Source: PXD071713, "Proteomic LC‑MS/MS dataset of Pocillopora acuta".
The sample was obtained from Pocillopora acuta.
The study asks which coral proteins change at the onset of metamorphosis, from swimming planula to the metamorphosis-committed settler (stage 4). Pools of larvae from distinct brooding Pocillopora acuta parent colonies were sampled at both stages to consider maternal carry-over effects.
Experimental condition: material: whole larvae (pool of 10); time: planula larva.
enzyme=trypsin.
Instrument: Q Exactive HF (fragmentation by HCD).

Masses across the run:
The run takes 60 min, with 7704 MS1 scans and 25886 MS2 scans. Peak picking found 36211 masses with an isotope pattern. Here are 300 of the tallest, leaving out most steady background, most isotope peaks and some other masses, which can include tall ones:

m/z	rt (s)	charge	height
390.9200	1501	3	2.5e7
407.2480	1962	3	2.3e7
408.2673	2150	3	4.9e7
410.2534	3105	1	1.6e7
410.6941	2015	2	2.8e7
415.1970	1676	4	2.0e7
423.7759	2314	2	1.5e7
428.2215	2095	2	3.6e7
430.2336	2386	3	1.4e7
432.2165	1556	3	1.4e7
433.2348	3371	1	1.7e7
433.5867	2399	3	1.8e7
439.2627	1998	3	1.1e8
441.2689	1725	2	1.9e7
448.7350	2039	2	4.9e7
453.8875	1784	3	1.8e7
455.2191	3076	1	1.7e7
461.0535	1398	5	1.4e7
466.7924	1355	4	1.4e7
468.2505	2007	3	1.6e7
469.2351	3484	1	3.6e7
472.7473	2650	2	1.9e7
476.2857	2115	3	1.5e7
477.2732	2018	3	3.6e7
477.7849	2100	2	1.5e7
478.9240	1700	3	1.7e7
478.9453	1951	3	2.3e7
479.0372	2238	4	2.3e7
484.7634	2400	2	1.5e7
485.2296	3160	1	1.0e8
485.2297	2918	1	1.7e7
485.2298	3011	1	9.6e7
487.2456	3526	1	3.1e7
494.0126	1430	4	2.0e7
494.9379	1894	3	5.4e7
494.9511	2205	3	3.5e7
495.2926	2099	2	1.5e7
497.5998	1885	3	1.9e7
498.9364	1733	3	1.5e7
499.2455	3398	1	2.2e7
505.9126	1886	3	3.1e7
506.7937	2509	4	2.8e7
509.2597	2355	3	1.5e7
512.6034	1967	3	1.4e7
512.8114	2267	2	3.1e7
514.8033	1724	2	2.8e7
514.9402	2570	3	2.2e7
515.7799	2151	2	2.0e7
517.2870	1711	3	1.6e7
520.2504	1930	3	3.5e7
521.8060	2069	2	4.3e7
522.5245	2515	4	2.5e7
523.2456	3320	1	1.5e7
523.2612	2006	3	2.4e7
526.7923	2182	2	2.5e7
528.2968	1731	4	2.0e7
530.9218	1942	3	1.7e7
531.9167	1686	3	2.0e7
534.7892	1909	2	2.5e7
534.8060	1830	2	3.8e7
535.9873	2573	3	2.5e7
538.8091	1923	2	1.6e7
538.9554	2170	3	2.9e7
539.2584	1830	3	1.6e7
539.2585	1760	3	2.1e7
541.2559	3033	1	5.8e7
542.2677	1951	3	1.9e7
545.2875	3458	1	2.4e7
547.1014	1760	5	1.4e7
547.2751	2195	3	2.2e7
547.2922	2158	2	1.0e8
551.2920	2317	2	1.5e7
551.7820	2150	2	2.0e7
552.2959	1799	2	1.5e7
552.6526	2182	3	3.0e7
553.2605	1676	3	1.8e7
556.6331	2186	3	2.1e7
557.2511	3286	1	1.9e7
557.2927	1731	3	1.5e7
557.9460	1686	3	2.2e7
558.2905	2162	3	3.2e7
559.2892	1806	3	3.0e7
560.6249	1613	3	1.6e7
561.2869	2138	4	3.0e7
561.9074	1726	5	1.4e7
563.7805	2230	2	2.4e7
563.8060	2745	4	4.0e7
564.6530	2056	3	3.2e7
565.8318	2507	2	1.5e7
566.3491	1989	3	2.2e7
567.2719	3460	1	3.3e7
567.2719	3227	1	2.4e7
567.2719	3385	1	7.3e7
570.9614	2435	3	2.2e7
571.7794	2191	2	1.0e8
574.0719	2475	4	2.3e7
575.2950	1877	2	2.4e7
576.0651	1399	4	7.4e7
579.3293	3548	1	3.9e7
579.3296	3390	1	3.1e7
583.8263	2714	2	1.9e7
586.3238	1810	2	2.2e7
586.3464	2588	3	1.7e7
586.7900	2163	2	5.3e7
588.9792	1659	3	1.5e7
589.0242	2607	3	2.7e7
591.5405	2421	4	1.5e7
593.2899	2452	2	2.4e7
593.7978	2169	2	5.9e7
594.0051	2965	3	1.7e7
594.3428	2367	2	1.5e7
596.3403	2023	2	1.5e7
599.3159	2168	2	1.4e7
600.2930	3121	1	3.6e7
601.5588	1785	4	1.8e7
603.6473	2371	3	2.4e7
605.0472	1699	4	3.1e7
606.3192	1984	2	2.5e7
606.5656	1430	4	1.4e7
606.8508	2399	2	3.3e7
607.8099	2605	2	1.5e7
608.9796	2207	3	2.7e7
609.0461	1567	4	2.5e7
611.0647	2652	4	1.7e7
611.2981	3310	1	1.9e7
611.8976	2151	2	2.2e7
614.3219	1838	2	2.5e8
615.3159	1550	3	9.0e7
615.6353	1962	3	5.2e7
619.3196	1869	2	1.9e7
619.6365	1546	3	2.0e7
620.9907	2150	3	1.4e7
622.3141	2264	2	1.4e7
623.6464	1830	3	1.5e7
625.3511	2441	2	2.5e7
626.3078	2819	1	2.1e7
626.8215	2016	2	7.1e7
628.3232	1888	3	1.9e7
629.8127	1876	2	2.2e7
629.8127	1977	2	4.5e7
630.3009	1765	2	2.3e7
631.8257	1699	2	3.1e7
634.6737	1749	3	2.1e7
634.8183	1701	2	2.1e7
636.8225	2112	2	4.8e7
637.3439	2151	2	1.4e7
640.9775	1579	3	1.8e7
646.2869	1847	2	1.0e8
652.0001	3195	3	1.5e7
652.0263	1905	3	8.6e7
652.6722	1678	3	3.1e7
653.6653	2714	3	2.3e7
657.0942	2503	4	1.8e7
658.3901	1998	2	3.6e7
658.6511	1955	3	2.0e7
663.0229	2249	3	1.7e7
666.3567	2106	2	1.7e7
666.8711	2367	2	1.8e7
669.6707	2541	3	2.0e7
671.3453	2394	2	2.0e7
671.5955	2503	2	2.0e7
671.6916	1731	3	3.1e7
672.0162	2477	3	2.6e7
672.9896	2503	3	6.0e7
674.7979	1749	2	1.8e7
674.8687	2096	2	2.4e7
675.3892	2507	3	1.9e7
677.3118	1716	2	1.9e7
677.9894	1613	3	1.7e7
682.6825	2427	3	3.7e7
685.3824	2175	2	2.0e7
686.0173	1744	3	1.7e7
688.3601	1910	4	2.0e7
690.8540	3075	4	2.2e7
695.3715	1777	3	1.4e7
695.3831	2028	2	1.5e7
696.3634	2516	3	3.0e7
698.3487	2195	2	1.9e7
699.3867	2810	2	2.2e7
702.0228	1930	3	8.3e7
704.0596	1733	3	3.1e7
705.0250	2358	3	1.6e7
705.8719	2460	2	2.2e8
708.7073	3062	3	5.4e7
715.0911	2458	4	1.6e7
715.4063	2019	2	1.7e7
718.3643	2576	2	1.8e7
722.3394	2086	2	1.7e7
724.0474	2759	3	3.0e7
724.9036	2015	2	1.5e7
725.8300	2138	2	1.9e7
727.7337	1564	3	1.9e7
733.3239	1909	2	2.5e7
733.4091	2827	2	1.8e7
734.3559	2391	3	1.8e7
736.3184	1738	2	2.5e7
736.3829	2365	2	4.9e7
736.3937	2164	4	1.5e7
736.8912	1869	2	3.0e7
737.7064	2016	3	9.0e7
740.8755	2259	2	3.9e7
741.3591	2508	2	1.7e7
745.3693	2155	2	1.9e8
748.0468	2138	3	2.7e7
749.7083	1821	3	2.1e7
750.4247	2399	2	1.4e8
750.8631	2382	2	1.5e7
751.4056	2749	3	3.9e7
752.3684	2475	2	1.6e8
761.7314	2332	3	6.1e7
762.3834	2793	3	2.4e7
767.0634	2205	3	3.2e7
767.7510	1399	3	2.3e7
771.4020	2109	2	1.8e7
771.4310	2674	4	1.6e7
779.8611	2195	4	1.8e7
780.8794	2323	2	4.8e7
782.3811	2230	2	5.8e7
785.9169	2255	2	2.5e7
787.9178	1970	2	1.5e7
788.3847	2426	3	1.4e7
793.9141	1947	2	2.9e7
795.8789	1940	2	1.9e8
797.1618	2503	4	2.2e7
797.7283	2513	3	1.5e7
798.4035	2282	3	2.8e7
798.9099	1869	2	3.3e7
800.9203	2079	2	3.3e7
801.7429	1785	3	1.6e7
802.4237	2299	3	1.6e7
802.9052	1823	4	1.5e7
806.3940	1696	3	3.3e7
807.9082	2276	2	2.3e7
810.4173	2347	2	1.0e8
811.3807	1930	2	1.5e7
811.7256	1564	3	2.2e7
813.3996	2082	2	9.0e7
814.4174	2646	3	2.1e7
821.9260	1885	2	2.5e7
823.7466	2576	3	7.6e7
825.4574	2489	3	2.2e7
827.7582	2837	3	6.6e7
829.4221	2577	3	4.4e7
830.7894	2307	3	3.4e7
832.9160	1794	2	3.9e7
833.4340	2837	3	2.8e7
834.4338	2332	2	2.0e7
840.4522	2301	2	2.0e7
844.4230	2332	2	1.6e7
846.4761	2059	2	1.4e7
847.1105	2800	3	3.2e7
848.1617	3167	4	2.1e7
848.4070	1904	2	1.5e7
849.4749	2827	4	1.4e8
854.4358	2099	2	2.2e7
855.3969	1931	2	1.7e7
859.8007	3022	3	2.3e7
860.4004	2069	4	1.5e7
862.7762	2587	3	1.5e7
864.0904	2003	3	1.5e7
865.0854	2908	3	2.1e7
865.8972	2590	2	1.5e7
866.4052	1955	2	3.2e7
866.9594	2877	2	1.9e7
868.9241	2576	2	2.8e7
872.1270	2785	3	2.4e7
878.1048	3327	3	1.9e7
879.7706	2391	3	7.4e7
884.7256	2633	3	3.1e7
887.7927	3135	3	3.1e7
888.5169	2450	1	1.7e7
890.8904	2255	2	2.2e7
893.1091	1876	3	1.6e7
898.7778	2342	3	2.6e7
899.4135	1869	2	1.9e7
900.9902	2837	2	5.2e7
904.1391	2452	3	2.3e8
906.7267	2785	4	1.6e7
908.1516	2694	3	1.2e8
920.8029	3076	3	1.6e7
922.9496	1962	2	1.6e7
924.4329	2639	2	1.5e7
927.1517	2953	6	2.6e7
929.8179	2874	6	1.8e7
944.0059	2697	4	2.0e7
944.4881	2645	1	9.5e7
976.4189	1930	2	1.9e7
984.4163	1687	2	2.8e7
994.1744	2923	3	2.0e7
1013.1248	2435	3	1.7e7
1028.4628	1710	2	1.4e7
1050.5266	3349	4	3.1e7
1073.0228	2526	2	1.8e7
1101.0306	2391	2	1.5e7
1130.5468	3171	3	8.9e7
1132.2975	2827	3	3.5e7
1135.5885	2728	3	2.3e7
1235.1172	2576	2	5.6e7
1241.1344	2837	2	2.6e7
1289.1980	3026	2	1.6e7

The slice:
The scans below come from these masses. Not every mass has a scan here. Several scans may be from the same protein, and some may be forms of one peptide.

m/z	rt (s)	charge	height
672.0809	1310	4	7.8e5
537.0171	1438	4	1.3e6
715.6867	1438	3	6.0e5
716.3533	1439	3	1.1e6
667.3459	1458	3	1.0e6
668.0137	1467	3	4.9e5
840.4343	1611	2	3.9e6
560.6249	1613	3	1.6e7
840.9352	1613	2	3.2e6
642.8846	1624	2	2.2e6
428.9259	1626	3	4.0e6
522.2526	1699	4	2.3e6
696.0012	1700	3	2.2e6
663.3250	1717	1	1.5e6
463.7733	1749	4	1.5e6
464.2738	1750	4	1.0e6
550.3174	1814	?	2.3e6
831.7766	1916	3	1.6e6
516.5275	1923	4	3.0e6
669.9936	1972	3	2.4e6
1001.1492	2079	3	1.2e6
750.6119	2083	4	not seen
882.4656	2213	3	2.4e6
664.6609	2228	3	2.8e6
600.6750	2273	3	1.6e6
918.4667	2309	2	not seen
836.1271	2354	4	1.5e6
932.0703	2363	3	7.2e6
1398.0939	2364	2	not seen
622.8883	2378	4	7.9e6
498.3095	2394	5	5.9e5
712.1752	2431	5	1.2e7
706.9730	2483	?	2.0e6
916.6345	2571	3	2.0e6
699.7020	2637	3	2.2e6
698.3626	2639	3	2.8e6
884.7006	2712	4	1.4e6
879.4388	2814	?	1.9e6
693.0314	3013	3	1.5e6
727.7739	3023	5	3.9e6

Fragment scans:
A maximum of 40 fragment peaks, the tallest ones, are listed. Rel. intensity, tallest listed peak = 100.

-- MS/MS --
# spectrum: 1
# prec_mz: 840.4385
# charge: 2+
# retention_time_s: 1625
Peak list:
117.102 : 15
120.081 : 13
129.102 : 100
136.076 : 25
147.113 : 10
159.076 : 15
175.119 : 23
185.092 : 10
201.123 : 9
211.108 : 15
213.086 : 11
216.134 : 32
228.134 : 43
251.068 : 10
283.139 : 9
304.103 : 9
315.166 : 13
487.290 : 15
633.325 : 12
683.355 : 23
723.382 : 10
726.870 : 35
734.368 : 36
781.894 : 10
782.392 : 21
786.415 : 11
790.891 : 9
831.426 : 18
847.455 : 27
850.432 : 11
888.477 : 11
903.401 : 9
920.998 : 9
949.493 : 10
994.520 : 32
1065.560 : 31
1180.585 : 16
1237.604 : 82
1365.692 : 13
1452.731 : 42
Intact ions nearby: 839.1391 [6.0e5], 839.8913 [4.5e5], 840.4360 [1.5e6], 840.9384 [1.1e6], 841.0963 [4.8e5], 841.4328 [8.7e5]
Hits:
  VQSKGDAFITSEIER - fairly high, 90%
Matched peaks:
175.119 y1
633.325 y5
734.368 y6
847.455 y7
994.520 y8
1065.560 y9
1180.585 y10
1237.604 y11
1365.692 y12
683.355 y12++
1452.731 y13
726.870 y13++
228.134 b2
315.166 b3
781.894 y14-H2O++
782.392 y14-NH3++
211.108 b2-NH3
831.426 prec-H2O++
216.134 internal SK
120.081 imm. F

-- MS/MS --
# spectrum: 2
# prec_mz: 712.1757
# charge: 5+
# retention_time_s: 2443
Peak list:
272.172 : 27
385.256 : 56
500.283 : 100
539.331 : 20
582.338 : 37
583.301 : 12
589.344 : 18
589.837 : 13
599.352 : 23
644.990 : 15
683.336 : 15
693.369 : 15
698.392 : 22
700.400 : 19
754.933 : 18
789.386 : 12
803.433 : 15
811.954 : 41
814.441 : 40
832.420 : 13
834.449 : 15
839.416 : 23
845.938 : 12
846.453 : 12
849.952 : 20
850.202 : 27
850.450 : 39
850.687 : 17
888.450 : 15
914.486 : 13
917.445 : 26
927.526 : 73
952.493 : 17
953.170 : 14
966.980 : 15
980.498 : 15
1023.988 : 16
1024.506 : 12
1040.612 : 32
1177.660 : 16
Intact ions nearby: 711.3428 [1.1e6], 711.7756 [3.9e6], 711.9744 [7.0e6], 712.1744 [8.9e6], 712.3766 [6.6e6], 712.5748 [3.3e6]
Hits: no reliable match

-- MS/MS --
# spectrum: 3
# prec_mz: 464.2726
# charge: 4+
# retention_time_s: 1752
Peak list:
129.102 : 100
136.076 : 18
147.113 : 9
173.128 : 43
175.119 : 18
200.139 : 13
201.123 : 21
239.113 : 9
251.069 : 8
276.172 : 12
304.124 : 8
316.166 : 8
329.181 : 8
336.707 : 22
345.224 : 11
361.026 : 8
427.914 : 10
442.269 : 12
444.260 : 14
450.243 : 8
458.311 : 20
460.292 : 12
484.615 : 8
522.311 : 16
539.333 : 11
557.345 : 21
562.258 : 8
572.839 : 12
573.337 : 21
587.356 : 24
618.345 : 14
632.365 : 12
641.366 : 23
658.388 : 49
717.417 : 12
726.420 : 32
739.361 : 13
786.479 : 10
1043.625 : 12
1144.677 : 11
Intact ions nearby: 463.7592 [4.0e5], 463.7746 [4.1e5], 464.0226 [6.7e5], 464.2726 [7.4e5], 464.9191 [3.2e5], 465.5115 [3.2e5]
Hits:
  LSSLGLHTSGLKAELVAR picked at isotope +2 - high, 99%
Matched peaks:
175.119 y1
345.224 y3
458.311 y4
587.356 y5
658.388 y6
786.479 y7
1043.625 y10
522.311 y10++
1144.677 y11
572.839 y11++
641.366 y12++
427.914 y12+++
726.420 y14++
484.615 y14+++
201.123 b2
632.365 y12-H2O++
717.417 y14-H2O++
173.128 a2
200.139 internal KA
239.113 internal HT
329.181 internal KAE
442.269 internal LKAE
573.337 y11++ isotope

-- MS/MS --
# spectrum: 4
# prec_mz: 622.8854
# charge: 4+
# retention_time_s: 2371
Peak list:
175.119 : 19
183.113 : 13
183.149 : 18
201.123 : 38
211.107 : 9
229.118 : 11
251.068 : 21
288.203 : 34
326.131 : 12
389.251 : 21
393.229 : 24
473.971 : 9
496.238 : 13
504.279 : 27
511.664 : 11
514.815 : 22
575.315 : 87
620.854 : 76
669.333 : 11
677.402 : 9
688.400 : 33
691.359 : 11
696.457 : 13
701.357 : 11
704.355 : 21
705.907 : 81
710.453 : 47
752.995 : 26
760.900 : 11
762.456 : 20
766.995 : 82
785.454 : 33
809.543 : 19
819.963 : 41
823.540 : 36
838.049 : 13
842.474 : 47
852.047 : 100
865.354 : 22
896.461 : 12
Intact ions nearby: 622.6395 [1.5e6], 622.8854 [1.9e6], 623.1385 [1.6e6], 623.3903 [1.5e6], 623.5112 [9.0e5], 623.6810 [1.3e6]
Hits:
  VALRKPGFVRPVVLLGPIADITR picked at isotope +1 - fairly high, 90%
Matched peaks:
175.119 y1
389.251 y3
504.279 y4
575.315 y5
688.400 y6
785.454 y7
393.229 y7++
842.474 y8
710.453 b13++
473.971 b13+++
766.995 b14++
511.664 b14+++
823.540 b15++
852.047 b16++
201.123 internal DI-CO
229.118 internal DI

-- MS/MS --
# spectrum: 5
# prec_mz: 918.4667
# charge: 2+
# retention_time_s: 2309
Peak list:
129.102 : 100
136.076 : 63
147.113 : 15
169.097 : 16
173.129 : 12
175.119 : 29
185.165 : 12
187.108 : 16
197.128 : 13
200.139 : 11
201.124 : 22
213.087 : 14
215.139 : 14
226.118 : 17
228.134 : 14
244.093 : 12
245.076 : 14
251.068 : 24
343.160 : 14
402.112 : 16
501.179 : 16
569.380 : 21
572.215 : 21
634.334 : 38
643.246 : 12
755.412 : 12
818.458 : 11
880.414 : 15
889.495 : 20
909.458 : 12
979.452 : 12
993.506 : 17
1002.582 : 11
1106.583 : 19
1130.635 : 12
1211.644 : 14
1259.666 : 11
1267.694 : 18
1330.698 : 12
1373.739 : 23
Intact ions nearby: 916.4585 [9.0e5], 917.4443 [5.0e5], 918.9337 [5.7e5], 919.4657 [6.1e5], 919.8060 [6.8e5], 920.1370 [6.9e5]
Hits:
  QDVYAEQLAAIPQFSR - high, 99%
Matched peaks:
175.119 y1
634.334 y5
818.458 y7
889.495 y8
1002.582 y9
1130.635 y10
1259.666 y11
1330.698 y12
244.093 b2
343.160 b3
909.458 prec-H2O++
136.076 imm. Y

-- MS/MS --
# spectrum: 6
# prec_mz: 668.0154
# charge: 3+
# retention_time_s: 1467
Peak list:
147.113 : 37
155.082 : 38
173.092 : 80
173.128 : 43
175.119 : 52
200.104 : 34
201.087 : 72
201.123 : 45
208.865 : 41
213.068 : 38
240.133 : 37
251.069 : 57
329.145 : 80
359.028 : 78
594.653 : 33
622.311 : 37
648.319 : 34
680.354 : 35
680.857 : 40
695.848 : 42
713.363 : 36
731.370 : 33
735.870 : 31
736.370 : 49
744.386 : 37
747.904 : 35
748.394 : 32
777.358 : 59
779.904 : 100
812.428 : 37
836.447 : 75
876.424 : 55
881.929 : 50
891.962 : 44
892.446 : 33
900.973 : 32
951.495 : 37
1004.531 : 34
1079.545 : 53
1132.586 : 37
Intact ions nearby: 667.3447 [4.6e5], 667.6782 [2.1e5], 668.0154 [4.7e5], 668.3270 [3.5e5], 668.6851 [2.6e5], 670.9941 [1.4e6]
Hits:
  AEQLAQVQQKVEQM[Oxidation]TPR picked at isotope +2 - fairly high, 95%
Matched peaks:
175.119 y1
648.319 y5
777.358 y6
876.424 y7
1132.586 y9
680.354 y11++
744.386 y12++
779.904 y13++
836.447 y14++
201.087 b2
329.145 b3
713.363 y6-CH4SO
812.428 y7-CH4SO
622.311 y10-NH3++
735.870 y12-NH3++
747.904 y13-CH4SO++
891.962 y15-NH3++
173.092 a2
200.104 internal AQ
680.857 y11++ isotope
736.370 y12-NH3++ isotope

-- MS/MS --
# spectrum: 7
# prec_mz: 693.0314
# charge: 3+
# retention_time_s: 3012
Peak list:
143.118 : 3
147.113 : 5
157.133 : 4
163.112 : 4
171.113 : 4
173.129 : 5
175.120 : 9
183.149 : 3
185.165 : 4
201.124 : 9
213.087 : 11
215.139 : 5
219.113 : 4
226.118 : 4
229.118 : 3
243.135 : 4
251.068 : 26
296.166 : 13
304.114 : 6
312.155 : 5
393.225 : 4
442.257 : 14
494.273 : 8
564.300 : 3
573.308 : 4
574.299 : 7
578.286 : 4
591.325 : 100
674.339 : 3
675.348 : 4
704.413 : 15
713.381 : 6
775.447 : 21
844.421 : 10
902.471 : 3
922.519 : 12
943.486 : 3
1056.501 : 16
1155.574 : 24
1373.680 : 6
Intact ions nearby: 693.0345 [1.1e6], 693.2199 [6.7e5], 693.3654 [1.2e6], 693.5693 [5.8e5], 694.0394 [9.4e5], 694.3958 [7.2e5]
Hits:
  DKLLQDMPDVFAIPTAFR - high, 99%
Matched peaks:
175.120 y1
393.225 y3
494.273 y4
591.325 y5
296.166 y5++
704.413 y6
775.447 y7
922.519 y8
713.381 b6
844.421 b7
1056.501 b9
1155.574 b10
578.286 b10++
1373.680 b12
573.308 y5-H2O
574.299 y5-NH3
674.339 y12-NH3++
226.118 b2-H2O
943.486 b17-NH3++
213.087 internal PD
219.113 internal FA
312.155 internal PDV

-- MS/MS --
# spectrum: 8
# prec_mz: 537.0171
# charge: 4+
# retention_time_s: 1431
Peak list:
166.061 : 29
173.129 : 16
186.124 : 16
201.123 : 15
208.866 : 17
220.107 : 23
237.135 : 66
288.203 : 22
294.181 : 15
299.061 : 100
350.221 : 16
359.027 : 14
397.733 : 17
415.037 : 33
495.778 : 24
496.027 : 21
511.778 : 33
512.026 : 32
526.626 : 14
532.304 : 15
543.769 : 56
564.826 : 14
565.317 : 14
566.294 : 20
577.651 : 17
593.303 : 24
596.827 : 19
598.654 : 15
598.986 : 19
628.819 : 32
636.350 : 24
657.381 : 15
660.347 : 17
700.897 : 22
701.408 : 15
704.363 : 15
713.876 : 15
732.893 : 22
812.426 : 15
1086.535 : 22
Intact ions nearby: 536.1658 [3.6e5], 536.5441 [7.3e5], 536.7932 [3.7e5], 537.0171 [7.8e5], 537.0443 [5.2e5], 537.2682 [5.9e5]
Hits:
  ANSNQGFGIAVSGGKDNPHFK - fairly high, 90%
Matched peaks:
294.181 y2
1086.535 y10
543.769 y10++
593.303 y11++
628.819 y12++
713.876 y14++

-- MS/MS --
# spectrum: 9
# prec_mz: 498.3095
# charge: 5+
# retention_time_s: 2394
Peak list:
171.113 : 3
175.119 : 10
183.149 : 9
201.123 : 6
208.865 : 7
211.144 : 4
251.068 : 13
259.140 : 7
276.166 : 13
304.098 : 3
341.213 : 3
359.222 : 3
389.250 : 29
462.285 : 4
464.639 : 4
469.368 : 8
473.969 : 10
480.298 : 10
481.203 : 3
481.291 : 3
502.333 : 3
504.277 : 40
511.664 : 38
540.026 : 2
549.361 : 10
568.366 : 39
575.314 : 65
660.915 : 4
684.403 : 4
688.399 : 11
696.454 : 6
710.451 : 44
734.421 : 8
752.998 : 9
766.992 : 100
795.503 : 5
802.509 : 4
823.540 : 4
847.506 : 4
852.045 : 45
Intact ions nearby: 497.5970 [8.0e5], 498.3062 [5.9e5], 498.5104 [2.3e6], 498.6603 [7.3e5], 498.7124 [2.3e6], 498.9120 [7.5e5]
Hits:
  VALRKPGFVRPVVLLGPIADITR - high, 99%
Matched peaks:
175.119 y1
276.166 y2
389.250 y3
504.277 y4
575.314 y5
688.399 y6
171.113 b2
660.915 b12++
710.451 b13++
473.969 b13+++
766.992 b14++
511.664 b14+++
823.540 b15++
549.361 b15+++
852.045 b16++
568.366 b16+++
259.140 y2-NH3
183.149 internal PI-CO
211.144 internal PI

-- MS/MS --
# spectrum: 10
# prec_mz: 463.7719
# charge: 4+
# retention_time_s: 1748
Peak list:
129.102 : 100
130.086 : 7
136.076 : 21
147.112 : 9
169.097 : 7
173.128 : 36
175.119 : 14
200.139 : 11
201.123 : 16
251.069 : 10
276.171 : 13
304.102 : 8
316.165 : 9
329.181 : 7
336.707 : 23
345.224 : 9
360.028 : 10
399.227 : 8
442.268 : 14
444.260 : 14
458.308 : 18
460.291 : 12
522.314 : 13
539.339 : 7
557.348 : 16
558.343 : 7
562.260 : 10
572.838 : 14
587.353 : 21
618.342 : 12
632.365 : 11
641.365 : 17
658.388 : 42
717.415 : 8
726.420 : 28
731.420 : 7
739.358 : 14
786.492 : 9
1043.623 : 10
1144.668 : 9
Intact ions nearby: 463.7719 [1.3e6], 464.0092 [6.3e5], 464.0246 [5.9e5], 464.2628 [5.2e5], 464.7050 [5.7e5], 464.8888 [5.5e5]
Hits:
  LSSLGLHTSGLKAELVAR - high, 99%
Matched peaks:
175.119 y1
345.224 y3
458.308 y4
587.353 y5
658.388 y6
1043.623 y10
522.314 y10++
1144.668 y11
572.838 y11++
641.365 y12++
726.420 y14++
201.123 b2
632.365 y12-H2O++
717.415 y14-H2O++
173.128 a2
200.139 internal KA
329.181 internal KAE
442.268 internal LKAE

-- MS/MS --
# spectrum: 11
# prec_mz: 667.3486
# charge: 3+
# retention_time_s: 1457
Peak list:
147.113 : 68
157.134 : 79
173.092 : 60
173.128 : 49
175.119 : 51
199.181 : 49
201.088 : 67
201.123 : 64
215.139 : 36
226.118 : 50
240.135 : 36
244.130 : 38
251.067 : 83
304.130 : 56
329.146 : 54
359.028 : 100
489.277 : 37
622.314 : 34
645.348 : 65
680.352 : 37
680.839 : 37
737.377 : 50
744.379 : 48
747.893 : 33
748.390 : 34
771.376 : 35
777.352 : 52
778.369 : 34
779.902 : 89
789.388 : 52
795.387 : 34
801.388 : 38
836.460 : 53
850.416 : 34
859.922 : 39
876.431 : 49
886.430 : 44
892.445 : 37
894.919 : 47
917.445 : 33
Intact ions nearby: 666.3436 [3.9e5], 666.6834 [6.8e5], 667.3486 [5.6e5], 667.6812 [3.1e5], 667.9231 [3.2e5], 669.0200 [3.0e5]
Hits:
  AEQLAQVQQKVEQM[Oxidation]TPR - fairly high, 95%
Matched peaks:
175.119 y1
777.352 y6
876.431 y7
680.352 y11++
744.379 y12++
779.902 y13++
836.460 y14++
201.088 b2
329.146 b3
622.314 y10-NH3++
771.376 y13-NH3++
173.092 a2

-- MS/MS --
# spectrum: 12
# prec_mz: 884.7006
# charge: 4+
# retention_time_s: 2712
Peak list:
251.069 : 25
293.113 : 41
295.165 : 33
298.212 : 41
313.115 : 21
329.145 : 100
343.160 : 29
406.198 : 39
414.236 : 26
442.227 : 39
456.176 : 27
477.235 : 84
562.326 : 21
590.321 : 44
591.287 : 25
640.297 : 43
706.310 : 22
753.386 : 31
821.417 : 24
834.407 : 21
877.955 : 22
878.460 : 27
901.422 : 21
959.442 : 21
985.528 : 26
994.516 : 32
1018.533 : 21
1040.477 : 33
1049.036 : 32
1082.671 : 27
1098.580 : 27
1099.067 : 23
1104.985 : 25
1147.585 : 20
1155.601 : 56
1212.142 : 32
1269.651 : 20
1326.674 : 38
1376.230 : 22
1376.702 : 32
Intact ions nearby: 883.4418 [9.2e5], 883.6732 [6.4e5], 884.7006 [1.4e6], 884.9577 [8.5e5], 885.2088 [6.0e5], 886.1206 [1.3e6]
Hits:
  VNDIITQVN[Deamidated]DINVENVLHSTAVQALKDSGNSAR - low, 45%
  VNDIITQVNDINVENVLHSTAVQALKDSGNSAR picked at isotope +1 - very low, 25%
  VNDIITQ[Deamidated]VNDINVENVLHSTAVQALKDSGNSAR - very low, 20%
Matched peaks (first sequence):
591.287 y6
706.310 y7
834.407 y8
1018.533 y10
821.417 y16++
877.955 y17++
1049.036 y20++
1098.580 y21++
1155.601 y22++
1212.142 y23++
1269.651 y24++
1376.702 y26++
994.516 y28+++
329.145 b3
442.227 b4
414.236 a4
343.160 internal NDI
878.460 y17++ isotope

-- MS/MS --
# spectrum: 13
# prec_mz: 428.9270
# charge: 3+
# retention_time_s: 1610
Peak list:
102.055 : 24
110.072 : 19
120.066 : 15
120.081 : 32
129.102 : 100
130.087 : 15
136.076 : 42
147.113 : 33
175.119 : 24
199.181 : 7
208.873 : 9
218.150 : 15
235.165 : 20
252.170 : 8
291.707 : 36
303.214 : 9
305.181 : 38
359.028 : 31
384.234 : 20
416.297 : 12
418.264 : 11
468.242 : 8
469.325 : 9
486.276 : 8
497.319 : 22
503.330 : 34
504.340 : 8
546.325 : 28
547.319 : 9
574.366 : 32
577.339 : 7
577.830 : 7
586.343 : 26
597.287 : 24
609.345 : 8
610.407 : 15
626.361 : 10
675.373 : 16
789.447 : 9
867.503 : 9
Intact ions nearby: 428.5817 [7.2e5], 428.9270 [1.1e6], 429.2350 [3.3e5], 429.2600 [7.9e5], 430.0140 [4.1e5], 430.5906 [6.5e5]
Hits:
  LNRLLEGAISAK - high, 99%
Matched peaks:
147.113 y1
218.150 y2
305.181 y3
418.264 y4
546.325 y6
675.373 y7
586.343 y11++
384.234 b3
497.319 b4
610.407 b5
867.503 b8
129.102 y1-H2O
130.087 y1-NH3
577.339 y11-H2O++
577.830 y11-NH3++
469.325 a4
102.055 imm. E

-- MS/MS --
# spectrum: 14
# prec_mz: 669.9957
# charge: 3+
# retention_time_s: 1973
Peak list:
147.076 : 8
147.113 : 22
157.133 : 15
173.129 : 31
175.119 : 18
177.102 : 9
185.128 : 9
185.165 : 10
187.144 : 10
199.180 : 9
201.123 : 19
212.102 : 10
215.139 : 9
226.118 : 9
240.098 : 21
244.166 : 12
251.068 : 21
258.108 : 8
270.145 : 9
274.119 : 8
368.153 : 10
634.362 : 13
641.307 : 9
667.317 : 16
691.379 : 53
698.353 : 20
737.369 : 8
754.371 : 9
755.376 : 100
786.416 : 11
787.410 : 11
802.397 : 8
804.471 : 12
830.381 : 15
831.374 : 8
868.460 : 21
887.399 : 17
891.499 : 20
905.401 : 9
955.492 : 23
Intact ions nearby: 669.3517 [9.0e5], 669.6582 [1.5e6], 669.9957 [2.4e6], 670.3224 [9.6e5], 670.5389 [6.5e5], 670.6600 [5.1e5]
Hits:
  EQQNKGYGFSLGGSM[Oxidation]FIK picked at isotope +1 - fairly high, 90%
Matched peaks:
147.113 y1
698.353 y6
755.376 y7
868.460 y8
955.492 y9
258.108 b2
691.379 y7-CH4SO
737.369 y7-H2O
891.499 y9-CH4SO
802.397 y15-H2O++
240.098 b2-H2O
368.153 b3-H2O
667.317 b6-H2O
830.381 b7-H2O
887.399 b8-H2O
173.129 internal SL-CO
201.123 internal SL

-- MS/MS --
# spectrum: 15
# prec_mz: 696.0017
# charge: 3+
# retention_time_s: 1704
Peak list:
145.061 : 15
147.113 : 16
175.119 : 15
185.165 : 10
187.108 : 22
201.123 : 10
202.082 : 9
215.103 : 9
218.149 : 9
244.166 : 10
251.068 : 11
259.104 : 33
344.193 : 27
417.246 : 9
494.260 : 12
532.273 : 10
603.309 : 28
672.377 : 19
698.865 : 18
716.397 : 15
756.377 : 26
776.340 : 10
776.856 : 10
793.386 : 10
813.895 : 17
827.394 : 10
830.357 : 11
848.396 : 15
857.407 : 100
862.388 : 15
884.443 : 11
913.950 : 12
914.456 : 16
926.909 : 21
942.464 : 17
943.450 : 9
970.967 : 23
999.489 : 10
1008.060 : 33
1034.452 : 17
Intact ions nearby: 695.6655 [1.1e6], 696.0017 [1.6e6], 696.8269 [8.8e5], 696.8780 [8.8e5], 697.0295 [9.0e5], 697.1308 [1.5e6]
Hits:
  SGGGISDDAGRIDKFDEFAK picked at isotope +1 - high, 99%
Matched peaks:
147.113 y1
218.149 y2
494.260 y4
884.443 y7
698.865 y12++
756.377 y13++
813.895 y14++
857.407 y15++
913.950 y16++
942.464 y17++
970.967 y18++
145.061 b2
202.082 b3
259.104 b4
201.123 y2-NH3
848.396 y15-H2O++
914.456 y16++ isotope

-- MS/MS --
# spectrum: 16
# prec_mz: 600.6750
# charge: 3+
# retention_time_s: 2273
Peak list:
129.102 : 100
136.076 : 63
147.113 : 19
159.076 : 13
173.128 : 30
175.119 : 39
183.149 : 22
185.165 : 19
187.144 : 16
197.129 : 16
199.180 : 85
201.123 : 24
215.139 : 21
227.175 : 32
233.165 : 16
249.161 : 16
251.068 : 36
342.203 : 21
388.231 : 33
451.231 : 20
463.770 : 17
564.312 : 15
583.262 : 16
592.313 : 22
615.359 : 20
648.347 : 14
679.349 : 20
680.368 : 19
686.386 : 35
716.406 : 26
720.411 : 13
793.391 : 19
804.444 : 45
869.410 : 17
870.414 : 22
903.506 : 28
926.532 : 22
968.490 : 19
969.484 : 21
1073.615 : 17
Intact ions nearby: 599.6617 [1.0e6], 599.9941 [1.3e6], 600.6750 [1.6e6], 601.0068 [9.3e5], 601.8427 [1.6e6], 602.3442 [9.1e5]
Hits:
  ILDVGAGTGLVGVELCKR - fairly high, 90%
Matched peaks:
175.119 y1
648.347 y5
804.444 y7
903.506 y8
1073.615 y10
680.368 y14++
227.175 b2
342.203 b3
199.180 a2

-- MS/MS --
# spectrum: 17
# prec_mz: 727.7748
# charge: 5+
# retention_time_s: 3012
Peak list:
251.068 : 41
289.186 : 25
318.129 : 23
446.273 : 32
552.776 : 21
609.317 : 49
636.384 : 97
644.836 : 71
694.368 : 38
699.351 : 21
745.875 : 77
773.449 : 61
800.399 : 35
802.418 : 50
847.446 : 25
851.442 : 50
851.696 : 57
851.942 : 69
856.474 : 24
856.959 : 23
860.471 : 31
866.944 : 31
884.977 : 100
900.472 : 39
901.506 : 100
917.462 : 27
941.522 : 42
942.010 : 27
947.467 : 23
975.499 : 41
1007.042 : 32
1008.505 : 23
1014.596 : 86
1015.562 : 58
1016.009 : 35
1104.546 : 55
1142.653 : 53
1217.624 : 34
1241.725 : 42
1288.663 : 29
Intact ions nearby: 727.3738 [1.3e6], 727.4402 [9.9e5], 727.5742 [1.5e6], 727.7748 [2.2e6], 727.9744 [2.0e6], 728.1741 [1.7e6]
Hits:
  TESLLDLLHYKGPTGFQELCVALEDSHPHLAAK picked at isotope +2 - low, 55%
  TESLLDLLHYKGPTGFQ[+0.9840]ELCVALEDSHPHLAAK picked at isotope +1 - very low, 30%
Matched peaks (first sequence):
289.186 y3
636.384 y6
773.449 y7
860.471 y8
975.499 y9
1104.546 y10
552.776 y10++
1217.624 y11
609.317 y11++
1288.663 y12
644.836 y12++
694.368 y13++
745.875 y14++
802.418 y15++
866.944 y16++
318.129 b3

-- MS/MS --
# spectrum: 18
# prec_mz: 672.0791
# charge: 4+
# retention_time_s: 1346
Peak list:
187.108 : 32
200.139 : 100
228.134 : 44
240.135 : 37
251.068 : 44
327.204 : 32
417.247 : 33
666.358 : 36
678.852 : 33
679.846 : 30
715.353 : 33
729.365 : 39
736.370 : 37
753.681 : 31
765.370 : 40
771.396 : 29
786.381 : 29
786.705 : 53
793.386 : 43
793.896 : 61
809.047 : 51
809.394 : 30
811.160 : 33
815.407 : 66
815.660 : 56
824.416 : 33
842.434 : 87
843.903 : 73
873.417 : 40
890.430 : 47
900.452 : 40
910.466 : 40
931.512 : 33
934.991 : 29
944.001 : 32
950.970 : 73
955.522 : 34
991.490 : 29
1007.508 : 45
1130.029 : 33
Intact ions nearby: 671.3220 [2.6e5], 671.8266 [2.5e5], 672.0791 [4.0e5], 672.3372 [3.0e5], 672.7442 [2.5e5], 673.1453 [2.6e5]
Hits:
  NLVVDYSNPDKKETAHSSYYPTR picked at isotope +1 - fairly high, 85%
  other - very low, 15%
Matched peaks:
786.381 y6
873.417 y7
890.430 y15++
715.353 y18+++
1130.029 y19++
753.681 y19+++
786.705 y20+++
228.134 b2
327.204 b3
678.852 b12-NH3++
793.386 b14-H2O++
793.896 b14-NH3++
200.139 a2

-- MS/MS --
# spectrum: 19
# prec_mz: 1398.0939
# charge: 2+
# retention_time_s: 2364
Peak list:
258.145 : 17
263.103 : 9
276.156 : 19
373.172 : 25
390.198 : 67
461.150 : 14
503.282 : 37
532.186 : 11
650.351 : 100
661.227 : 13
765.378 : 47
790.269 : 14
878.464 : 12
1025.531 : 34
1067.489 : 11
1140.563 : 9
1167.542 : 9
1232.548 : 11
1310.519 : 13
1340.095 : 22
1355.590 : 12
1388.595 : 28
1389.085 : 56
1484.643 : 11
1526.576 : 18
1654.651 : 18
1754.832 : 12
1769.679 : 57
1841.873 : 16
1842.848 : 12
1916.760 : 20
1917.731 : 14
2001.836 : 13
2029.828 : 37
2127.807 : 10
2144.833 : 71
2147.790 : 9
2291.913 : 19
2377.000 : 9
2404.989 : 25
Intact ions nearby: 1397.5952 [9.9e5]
Hits:
  DSEEAEEYSGGRSEQDFIDFLNEK picked at isotope +1 - high, 99%
Matched peaks:
276.156 y2
390.198 y3
503.282 y4
650.351 y5
765.378 y6
878.464 y7
1025.531 y8
1140.563 y9
1754.832 y15
1841.873 y16
1067.489 y18++
1167.542 y20++
1340.095 y23++
461.150 b4
532.186 b5
661.227 b6
790.269 b7
1310.519 b12
1526.576 b14
1654.651 b15
1769.679 b16
1916.760 b17
2029.828 b18
2144.833 b19
2291.913 b20
2404.989 b21
258.145 y2-H2O
373.172 y3-NH3
2127.807 b19-NH3
2001.836 a18
2377.000 a21
1388.595 prec-H2O++
1389.085 prec-NH3++
263.103 internal DF

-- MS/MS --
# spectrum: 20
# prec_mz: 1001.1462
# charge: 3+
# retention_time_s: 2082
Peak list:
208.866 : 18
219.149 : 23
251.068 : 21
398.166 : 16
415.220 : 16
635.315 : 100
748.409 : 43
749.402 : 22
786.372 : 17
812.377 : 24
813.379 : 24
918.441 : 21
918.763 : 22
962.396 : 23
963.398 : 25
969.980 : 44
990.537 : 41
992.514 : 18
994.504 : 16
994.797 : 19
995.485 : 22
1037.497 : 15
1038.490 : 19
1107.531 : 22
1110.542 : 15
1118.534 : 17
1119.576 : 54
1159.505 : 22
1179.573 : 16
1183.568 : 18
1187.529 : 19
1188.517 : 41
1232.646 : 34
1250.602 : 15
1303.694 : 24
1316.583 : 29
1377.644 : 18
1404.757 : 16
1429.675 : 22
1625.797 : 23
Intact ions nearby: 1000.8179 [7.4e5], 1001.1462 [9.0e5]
Hits:
  FVSSDHLDEESFTTTALENKLPAYER picked at isotope +2 - fairly high, 90%
Matched peaks:
635.315 y5
748.409 y6
990.537 y8
1119.576 y9
1232.646 y10
1303.694 y11
1404.757 y12
1107.531 y19++
918.441 y24+++
786.372 b7
1159.505 b10
219.149 a2
994.797 prec-NH3+++
415.220 internal TALE

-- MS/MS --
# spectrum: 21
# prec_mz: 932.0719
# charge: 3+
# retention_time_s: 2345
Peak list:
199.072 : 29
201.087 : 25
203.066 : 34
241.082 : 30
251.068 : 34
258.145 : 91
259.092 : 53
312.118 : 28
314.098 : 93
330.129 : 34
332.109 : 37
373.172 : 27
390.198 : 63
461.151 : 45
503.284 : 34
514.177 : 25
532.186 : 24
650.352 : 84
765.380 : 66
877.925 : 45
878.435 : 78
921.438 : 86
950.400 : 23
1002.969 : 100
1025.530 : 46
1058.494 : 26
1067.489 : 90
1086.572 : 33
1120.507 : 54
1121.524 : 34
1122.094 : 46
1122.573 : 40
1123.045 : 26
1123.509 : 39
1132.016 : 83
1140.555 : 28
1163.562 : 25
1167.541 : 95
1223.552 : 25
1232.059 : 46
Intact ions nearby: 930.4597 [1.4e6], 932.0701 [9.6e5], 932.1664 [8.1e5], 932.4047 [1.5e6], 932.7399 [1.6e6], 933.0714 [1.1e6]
Hits:
  DSEEAEEYSGGRSEQDFIDFLNEK - high, 99%
Matched peaks:
390.198 y3
503.284 y4
650.352 y5
765.380 y6
1025.530 y8
1140.555 y9
877.925 y15++
921.438 y16++
1002.969 y17++
1067.489 y18++
1132.016 y19++
1167.541 y20++
1232.059 y21++
203.066 b2
332.109 b3
461.151 b4
532.186 b5
258.145 y2-H2O
373.172 y3-NH3
1058.494 y18-H2O++
1223.552 y21-NH3++
314.098 b3-H2O
514.177 b5-H2O
201.087 internal EA
241.082 internal EE-H2O
259.092 internal EE
312.118 internal EEA-H2O
330.129 internal EEA
878.435 y15++ isotope

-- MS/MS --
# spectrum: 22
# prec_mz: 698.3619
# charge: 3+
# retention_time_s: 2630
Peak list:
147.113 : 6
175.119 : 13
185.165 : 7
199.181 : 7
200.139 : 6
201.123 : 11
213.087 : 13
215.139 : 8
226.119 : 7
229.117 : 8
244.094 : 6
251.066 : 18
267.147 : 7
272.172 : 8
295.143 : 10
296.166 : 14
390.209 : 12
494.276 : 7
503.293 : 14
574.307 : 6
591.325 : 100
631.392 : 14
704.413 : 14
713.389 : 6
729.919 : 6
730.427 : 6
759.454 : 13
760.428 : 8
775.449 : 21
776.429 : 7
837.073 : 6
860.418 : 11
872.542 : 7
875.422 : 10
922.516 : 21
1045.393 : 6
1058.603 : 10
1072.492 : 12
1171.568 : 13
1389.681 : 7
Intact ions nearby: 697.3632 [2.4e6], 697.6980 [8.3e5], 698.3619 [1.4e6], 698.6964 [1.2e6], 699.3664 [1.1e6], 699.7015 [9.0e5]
Relative to scan 7, the neutral mass is about 15.99 Da heavier. The peaks in common include that scan's b6, y1, y4, y5, y5++, y6, y7 and y8. Moved by the same mass: that scan's b7 to 860.418, b9 to 1072.492, b10 to 1171.568, b12 to 1389.681.
Hits:
  DKLLQDM[Oxidation]PDVFAIPTAFR - high, 99%
Matched peaks:
175.119 y1
494.276 y4
591.325 y5
296.166 y5++
704.413 y6
775.449 y7
922.516 y8
713.389 b6
860.418 b7
1072.492 b9
1171.568 b10
1389.681 b12
574.307 y5-NH3
226.119 b2-H2O
213.087 internal PD
244.094 internal QD

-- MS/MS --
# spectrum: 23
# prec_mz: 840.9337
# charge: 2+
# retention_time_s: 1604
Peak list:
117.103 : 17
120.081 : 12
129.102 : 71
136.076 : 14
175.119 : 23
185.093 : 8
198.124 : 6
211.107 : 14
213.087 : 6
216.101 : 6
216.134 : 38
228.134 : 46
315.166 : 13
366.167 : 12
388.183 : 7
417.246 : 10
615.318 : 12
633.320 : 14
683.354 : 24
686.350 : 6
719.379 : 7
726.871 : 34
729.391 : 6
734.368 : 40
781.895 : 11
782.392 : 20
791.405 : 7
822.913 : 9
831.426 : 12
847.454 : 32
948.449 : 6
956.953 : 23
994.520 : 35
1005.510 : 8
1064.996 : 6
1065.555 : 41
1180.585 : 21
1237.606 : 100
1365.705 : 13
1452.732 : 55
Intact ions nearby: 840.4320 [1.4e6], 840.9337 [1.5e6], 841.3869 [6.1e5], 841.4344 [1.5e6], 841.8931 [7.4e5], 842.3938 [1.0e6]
Hits:
  VQSKGDAFITSEIER picked at isotope +1 - high, 99%
Matched peaks:
175.119 y1
417.246 y3
633.320 y5
734.368 y6
847.454 y7
994.520 y8
1065.555 y9
1180.585 y10
1237.606 y11
1365.705 y12
683.354 y12++
1452.732 y13
726.871 y13++
228.134 b2
315.166 b3
686.350 b7
781.895 y14-H2O++
782.392 y14-NH3++
211.107 b2-NH3
831.426 prec-H2O++
198.124 internal SK-H2O
216.134 internal SK
388.183 internal SKGD
120.081 imm. F

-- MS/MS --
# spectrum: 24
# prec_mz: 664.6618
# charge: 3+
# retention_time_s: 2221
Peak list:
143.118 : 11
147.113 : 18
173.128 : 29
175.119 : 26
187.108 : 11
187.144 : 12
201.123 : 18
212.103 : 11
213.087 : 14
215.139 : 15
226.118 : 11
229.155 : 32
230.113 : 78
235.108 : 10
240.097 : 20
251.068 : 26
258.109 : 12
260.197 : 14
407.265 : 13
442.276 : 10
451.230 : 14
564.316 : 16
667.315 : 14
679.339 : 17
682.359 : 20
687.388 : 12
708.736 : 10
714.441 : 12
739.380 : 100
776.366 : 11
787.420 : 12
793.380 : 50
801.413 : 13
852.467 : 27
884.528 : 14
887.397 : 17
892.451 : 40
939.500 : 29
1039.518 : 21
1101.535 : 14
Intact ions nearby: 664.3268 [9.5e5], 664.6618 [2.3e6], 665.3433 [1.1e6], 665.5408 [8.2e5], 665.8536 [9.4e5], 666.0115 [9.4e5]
Hits:
  EQQNKGYGFSLGGSMFIK picked at isotope +1 - fairly high, 90%
Matched peaks:
147.113 y1
260.197 y2
407.265 y3
682.359 y6
739.380 y7
852.467 y8
939.500 y9
258.109 b2
240.097 b2-H2O
667.315 b6-H2O
887.397 b8-H2O
230.113 a2
173.128 internal SL-CO
201.123 internal SL
235.108 internal FS

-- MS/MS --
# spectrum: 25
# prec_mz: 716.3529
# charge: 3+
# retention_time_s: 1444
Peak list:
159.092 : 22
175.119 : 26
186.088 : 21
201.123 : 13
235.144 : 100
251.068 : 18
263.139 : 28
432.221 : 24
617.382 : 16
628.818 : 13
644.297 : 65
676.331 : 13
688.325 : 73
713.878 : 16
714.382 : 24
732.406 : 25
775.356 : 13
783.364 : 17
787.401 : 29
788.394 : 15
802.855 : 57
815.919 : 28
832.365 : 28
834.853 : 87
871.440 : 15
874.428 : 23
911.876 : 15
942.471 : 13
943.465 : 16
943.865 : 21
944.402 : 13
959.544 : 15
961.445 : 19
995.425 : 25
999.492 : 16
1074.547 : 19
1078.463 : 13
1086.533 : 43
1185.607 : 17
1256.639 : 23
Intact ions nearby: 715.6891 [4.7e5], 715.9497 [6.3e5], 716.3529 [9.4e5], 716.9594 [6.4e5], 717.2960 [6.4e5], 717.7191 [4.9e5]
Hits:
  ANSNQGFGIAVSGGKDNPHFK picked at isotope +2 - low, 40%
  ANSN[Deamidated]QGFGIAVSGGKDNPHFK picked at isotope +1 - very low, 30%
  ANSNQ[Deamidated]GFGIAVSGGKDNPHFK picked at isotope +1 - very low, 10%
  AN[Deamidated]SNQGFGIAVSGGKDNPHFK picked at isotope +1 - very low, 5%
Matched peaks (first sequence):
942.471 y8
999.492 y9
1086.533 y10
1185.607 y11
1256.639 y12
628.818 y12++
713.878 y14++
787.401 y15++
815.919 y16++
186.088 b2
871.440 y17-NH3++
714.382 y14++ isotope
943.465 y8 isotope

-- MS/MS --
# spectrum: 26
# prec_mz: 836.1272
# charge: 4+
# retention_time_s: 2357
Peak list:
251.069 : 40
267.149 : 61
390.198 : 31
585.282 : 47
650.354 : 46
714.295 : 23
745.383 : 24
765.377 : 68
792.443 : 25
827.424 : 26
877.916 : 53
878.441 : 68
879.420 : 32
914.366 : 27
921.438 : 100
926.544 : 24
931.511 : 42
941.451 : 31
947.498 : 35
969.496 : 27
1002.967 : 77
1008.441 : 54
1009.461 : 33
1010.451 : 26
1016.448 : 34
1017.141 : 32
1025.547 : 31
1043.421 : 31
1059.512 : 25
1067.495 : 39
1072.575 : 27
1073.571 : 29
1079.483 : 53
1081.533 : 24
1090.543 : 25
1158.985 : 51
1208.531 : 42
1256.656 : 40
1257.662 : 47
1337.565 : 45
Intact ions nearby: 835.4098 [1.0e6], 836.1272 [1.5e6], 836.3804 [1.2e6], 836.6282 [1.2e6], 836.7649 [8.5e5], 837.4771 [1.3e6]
Relative to scan 21, this peptide measures about 547.29 Da heavier. Shared peaks include that scan's y3, y5, y6, y15++, y16++, y17++ and y18++. Moved by the same mass: that scan's b4 to 1008.441 (b8 here), b5 to 1079.483 (b9 here).
Hits:
  FFPRDSEEAEEYSGGRSEQDFIDFLNEK - fairly high, 90%
Matched peaks:
390.198 y3
650.354 y5
765.377 y6
877.916 y15++
921.438 y16++
1002.967 y17++
1067.495 y18++
1016.448 y26+++
1008.441 b8
1079.483 b9
1208.531 b10
1337.565 b11
1158.985 b20++
267.149 a2

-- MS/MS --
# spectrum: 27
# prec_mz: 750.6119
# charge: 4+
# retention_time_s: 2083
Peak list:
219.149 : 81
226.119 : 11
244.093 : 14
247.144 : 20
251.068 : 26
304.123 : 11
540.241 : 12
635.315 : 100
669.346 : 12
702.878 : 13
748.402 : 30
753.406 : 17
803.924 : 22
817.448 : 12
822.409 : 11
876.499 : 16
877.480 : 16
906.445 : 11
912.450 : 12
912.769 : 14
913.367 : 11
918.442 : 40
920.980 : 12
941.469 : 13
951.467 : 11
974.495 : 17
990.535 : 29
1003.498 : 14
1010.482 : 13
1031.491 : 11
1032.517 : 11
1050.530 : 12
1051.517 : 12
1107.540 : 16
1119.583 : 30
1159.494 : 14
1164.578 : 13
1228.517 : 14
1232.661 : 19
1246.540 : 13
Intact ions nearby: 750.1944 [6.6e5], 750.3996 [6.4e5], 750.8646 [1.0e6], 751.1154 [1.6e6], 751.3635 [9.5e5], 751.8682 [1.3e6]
Hits:
  FVSSDHLDEESFTTTALENKLPAYER - high, 99%
Matched peaks:
635.315 y5
748.402 y6
876.499 y7
990.535 y8
1119.583 y9
1232.661 y10
702.878 y12++
753.406 y13++
803.924 y14++
920.980 y16++
1107.540 y19++
918.442 y24+++
951.467 y25+++
247.144 b2
1159.494 b10
1246.540 b11
912.450 y16-NH3++
1228.517 b11-H2O
219.149 a2
244.093 internal EN

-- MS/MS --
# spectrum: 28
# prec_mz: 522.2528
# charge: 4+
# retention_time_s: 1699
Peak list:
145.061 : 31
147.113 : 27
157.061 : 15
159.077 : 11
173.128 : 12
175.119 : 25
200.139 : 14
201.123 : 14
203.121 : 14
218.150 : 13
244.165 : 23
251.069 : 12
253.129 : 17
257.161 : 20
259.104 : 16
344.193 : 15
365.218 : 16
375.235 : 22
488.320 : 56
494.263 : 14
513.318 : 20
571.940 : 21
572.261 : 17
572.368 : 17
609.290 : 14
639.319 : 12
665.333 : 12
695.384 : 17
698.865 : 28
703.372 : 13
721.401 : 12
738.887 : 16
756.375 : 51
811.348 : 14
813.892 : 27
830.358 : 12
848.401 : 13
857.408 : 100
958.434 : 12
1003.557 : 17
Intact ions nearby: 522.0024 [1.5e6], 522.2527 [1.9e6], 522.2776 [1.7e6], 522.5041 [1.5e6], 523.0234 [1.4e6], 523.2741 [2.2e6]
Hits:
  SGGGISDDAGRIDKFDEFAK picked at isotope +1 - high, 99%
Matched peaks:
147.113 y1
218.150 y2
365.218 y3
494.263 y4
609.290 y5
698.865 y12++
756.375 y13++
813.892 y14++
857.408 y15++
571.940 y15+++
145.061 b2
259.104 b4
200.139 y2-H2O
201.123 y2-NH3
848.401 y15-H2O++

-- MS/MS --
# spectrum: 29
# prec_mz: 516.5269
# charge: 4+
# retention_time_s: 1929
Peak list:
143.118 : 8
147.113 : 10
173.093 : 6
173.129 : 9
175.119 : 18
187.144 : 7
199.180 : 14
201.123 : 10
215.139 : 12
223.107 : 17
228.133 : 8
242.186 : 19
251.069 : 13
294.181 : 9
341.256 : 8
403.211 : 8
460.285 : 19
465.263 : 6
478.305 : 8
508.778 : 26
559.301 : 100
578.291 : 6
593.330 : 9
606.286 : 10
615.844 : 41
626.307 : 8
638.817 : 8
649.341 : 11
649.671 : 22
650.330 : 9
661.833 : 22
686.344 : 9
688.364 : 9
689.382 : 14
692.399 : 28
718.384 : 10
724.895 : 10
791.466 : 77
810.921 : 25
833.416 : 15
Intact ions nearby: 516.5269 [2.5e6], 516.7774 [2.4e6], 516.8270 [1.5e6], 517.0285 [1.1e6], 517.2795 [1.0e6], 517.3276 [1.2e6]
Hits:
  VQSKGDAFITSEIERLNR - high, 99%
Matched peaks:
175.119 y1
465.263 y7++
508.778 y8++
559.301 y9++
615.844 y10++
689.382 y11++
724.895 y12++
810.921 y14++
228.133 b2
686.344 b7
833.416 b8
688.364 prec+++
187.144 internal IT-CO
215.139 internal IT
Another precursor seems to contribute: LKVVDLAFK, 2+, precursor 516.83. Ions: y1 147.113, b2 242.186, y2 294.181, b3 341.256, y4 478.305, y5 593.330, y6 692.399, y7 791.466

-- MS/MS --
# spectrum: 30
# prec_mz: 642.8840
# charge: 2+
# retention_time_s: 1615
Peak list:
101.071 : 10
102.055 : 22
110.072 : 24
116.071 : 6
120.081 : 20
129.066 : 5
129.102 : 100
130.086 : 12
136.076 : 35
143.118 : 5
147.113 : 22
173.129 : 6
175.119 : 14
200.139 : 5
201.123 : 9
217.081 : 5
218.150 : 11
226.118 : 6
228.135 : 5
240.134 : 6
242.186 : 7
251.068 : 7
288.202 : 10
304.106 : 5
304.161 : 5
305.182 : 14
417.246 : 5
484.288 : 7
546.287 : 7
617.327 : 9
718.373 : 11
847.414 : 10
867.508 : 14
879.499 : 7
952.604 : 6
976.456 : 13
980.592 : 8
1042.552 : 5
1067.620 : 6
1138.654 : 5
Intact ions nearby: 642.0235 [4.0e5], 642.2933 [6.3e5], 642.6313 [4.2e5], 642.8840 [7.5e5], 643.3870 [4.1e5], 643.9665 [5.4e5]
Same neutral mass as scan 13, at another charge and at about the same time. Shared peaks include that scan's b8, y1, y2 and y3.
Hits:
  LNRLLEGAISAK - fairly high, 90%
Matched peaks:
147.113 y1
218.150 y2
305.182 y3
228.135 b2
867.508 b8
980.592 b9
1067.620 b10
1138.654 b11
129.102 y1-H2O
130.086 y1-NH3
201.123 y2-NH3
200.139 a2
102.055 imm. E

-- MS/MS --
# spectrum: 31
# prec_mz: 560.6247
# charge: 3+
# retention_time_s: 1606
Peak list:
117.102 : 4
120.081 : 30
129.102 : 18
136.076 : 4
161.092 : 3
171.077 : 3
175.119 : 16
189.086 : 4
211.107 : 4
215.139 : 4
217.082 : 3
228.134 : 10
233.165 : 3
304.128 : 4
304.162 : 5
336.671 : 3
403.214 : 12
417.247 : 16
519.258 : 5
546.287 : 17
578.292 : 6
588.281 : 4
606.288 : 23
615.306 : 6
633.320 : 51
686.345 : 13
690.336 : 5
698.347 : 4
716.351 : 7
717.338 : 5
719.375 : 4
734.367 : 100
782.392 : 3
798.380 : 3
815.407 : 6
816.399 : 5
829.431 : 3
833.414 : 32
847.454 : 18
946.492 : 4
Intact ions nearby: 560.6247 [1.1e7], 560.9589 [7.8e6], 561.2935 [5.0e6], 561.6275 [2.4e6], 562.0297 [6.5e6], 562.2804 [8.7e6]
Same neutral mass as scan 1, at another charge and at about the same time. Recurring here: scan 1's b2, y1, y5, y6 and y7.
Hits:
  VQSKGDAFITSEIER - high, 99%
Matched peaks:
175.119 y1
304.162 y2
417.247 y3
546.287 y4
633.320 y5
734.367 y6
847.454 y7
228.134 b2
615.306 b6
686.345 b7
833.414 b8
946.492 b9
716.351 y6-H2O
717.338 y6-NH3
829.431 y7-H2O
782.392 y14-NH3++
211.107 b2-NH3
815.407 b8-H2O
161.092 internal TS-CO
171.077 internal TS-H2O
189.086 internal TS
215.139 internal IT
217.082 internal SE
120.081 imm. F

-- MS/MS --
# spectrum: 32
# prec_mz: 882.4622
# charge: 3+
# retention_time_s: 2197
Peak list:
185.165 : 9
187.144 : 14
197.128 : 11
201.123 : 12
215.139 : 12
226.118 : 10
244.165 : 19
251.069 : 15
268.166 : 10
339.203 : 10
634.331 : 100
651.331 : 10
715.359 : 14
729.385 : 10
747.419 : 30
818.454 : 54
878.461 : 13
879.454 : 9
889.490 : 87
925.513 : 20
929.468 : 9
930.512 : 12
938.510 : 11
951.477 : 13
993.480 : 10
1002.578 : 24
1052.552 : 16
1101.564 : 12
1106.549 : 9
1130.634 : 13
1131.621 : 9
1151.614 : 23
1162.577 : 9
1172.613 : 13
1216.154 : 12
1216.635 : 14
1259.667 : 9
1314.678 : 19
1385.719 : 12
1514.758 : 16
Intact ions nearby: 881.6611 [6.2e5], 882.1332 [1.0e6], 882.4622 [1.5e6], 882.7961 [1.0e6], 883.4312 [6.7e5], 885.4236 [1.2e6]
Hits:
  AAAPVAATRQDVYAEQLAAIPQFSR picked at isotope +1 - fairly high, 85%
  other - very low, 15%
Matched peaks:
634.331 y5
747.419 y6
818.454 y7
889.490 y8
1002.578 y9
1130.634 y10
1259.667 y11
1216.154 y22++
1052.552 b11
1151.614 b12
1314.678 b13
1385.719 b14
1514.758 b15
878.461 b17++
197.128 internal PV
226.118 internal PQ
268.166 internal APV
339.203 internal IPQ

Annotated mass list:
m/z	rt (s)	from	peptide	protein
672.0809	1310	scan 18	NLVVDYSNPDKKETAHSSYYPTR picked at isotope +1	Tight junction protein ZO-1-like (A0A3M6U6A7)
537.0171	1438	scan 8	ANSNQGFGIAVSGGKDNPHFK	Tight junction protein ZO-1-like (A0A3M6U6A7)
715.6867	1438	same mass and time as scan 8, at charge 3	ANSNQGFGIAVSGGKDNPHFK	Tight junction protein ZO-1-like (A0A3M6U6A7)
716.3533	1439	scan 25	ANSNQGFGIAVSGGKDNPHFK picked at isotope +2 (uncertain)	Tight junction protein ZO-1-like (A0A3M6U6A7)
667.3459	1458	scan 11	AEQLAQVQQKVEQM[Oxidation]TPR	Tight junction protein ZO-1-like (A0A3M6U6A7)
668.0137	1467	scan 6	AEQLAQVQQKVEQM[Oxidation]TPR picked at isotope +2	Tight junction protein ZO-1-like (A0A3M6U6A7)
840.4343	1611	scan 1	VQSKGDAFITSEIER	protein disulfide-isomerase (A0A3M6V013)
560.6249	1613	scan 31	VQSKGDAFITSEIER	protein disulfide-isomerase (A0A3M6V013)
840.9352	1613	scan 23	VQSKGDAFITSEIER picked at isotope +1	protein disulfide-isomerase (A0A3M6V013)
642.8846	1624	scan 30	LNRLLEGAISAK	protein disulfide-isomerase (A0A3M6V013)
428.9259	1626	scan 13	LNRLLEGAISAK	protein disulfide-isomerase (A0A3M6V013)
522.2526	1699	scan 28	SGGGISDDAGRIDKFDEFAK picked at isotope +1	protein disulfide-isomerase (A0A3M6V013)
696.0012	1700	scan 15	SGGGISDDAGRIDKFDEFAK picked at isotope +1	protein disulfide-isomerase (A0A3M6V013)
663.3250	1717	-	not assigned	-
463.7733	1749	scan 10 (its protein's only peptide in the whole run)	LSSLGLHTSGLKAELVAR	SAP domain-containing protein (A0A3M6TYX8) (rests on one peptide)
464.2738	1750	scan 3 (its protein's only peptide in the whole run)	LSSLGLHTSGLKAELVAR picked at isotope +2	SAP domain-containing protein (A0A3M6TYX8) (rests on one peptide)
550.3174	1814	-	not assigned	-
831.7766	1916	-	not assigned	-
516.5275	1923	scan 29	VQSKGDAFITSEIERLNR	protein disulfide-isomerase (A0A3M6V013)
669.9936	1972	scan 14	EQQNKGYGFSLGGSM[Oxidation]FIK picked at isotope +1	Tight junction protein ZO-1-like (A0A3M6U6A7)
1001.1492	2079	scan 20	FVSSDHLDEESFTTTALENKLPAYER picked at isotope +2	Tight junction protein ZO-1-like (A0A3M6U6A7)
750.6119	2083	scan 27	FVSSDHLDEESFTTTALENKLPAYER	Tight junction protein ZO-1-like (A0A3M6U6A7)
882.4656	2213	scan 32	AAAPVAATRQDVYAEQLAAIPQFSR picked at isotope +1	Coatomer subunit gamma (A0AAU9XRG4)
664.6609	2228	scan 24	EQQNKGYGFSLGGSMFIK picked at isotope +1	Tight junction protein ZO-1-like (A0A3M6U6A7)
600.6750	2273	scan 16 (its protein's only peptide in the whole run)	ILDVGAGTGLVGVELCKR	Methyltransferase type 11 domain-containing protein (A0A3M6V0F3) (rests on one peptide)
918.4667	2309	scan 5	QDVYAEQLAAIPQFSR	Coatomer subunit gamma (A0AAU9XRG4)
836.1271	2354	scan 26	FFPRDSEEAEEYSGGRSEQDFIDFLNEK	protein disulfide-isomerase (A0A3M6V013)
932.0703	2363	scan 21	DSEEAEEYSGGRSEQDFIDFLNEK	protein disulfide-isomerase (A0A3M6V013)
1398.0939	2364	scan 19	DSEEAEEYSGGRSEQDFIDFLNEK picked at isotope +1	protein disulfide-isomerase (A0A3M6V013)
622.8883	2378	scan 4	VALRKPGFVRPVVLLGPIADITR picked at isotope +1	Tight junction protein ZO-1-like (A0A3M6U6A7)
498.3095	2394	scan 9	VALRKPGFVRPVVLLGPIADITR	Tight junction protein ZO-1-like (A0A3M6U6A7)
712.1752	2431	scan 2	not assigned	-
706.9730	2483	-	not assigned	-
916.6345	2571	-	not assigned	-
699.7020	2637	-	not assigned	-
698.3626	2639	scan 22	DKLLQDM[Oxidation]PDVFAIPTAFR	Tight junction protein ZO-1-like (A0A3M6U6A7)
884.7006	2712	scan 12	VNDIITQVN[Deamidated]DINVENVLHSTAVQALKDSGNSAR (uncertain)	Tight junction protein ZO-1-like (A0A3M6U6A7)
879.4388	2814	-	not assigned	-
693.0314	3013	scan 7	DKLLQDMPDVFAIPTAFR	Tight junction protein ZO-1-like (A0A3M6U6A7)
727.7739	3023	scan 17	TESLLDLLHYKGPTGFQELCVALEDSHPHLAAK picked at isotope +2 (uncertain)	Tight junction protein ZO-1-like (A0A3M6U6A7)

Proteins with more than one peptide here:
- Scans 1, 13, 15, 19, 21, 23, 26, 28, 29, 30 and 31: 6 peptides of protein disulfide-isomerase (pdam_00007731, A0A3M6V013, Pocillopora damicornis). These scans cover residues 217-244, 251-270 and 281-307 of its 331 residues.
- Scans 4, 6, 7, 8, 9, 11, 12, 14, 17, 18, 20, 22, 24, 25 and 27: 9 peptides of Tight junction protein ZO-1-like (pdam_00003908, A0A3M6U6A7, Pocillopora damicornis). These scans cover residues 83-115, 250-270, 293-325, 355-372, 711-727, 750-816 and 1204-1226 of its 1708 residues.
- Scans 5 and 32: 2 peptides of Coatomer subunit gamma (PMEA_00027242, A0AAU9XRG4, Pocillopora meandrina). These scans cover residues 609-633 of its 882 residues.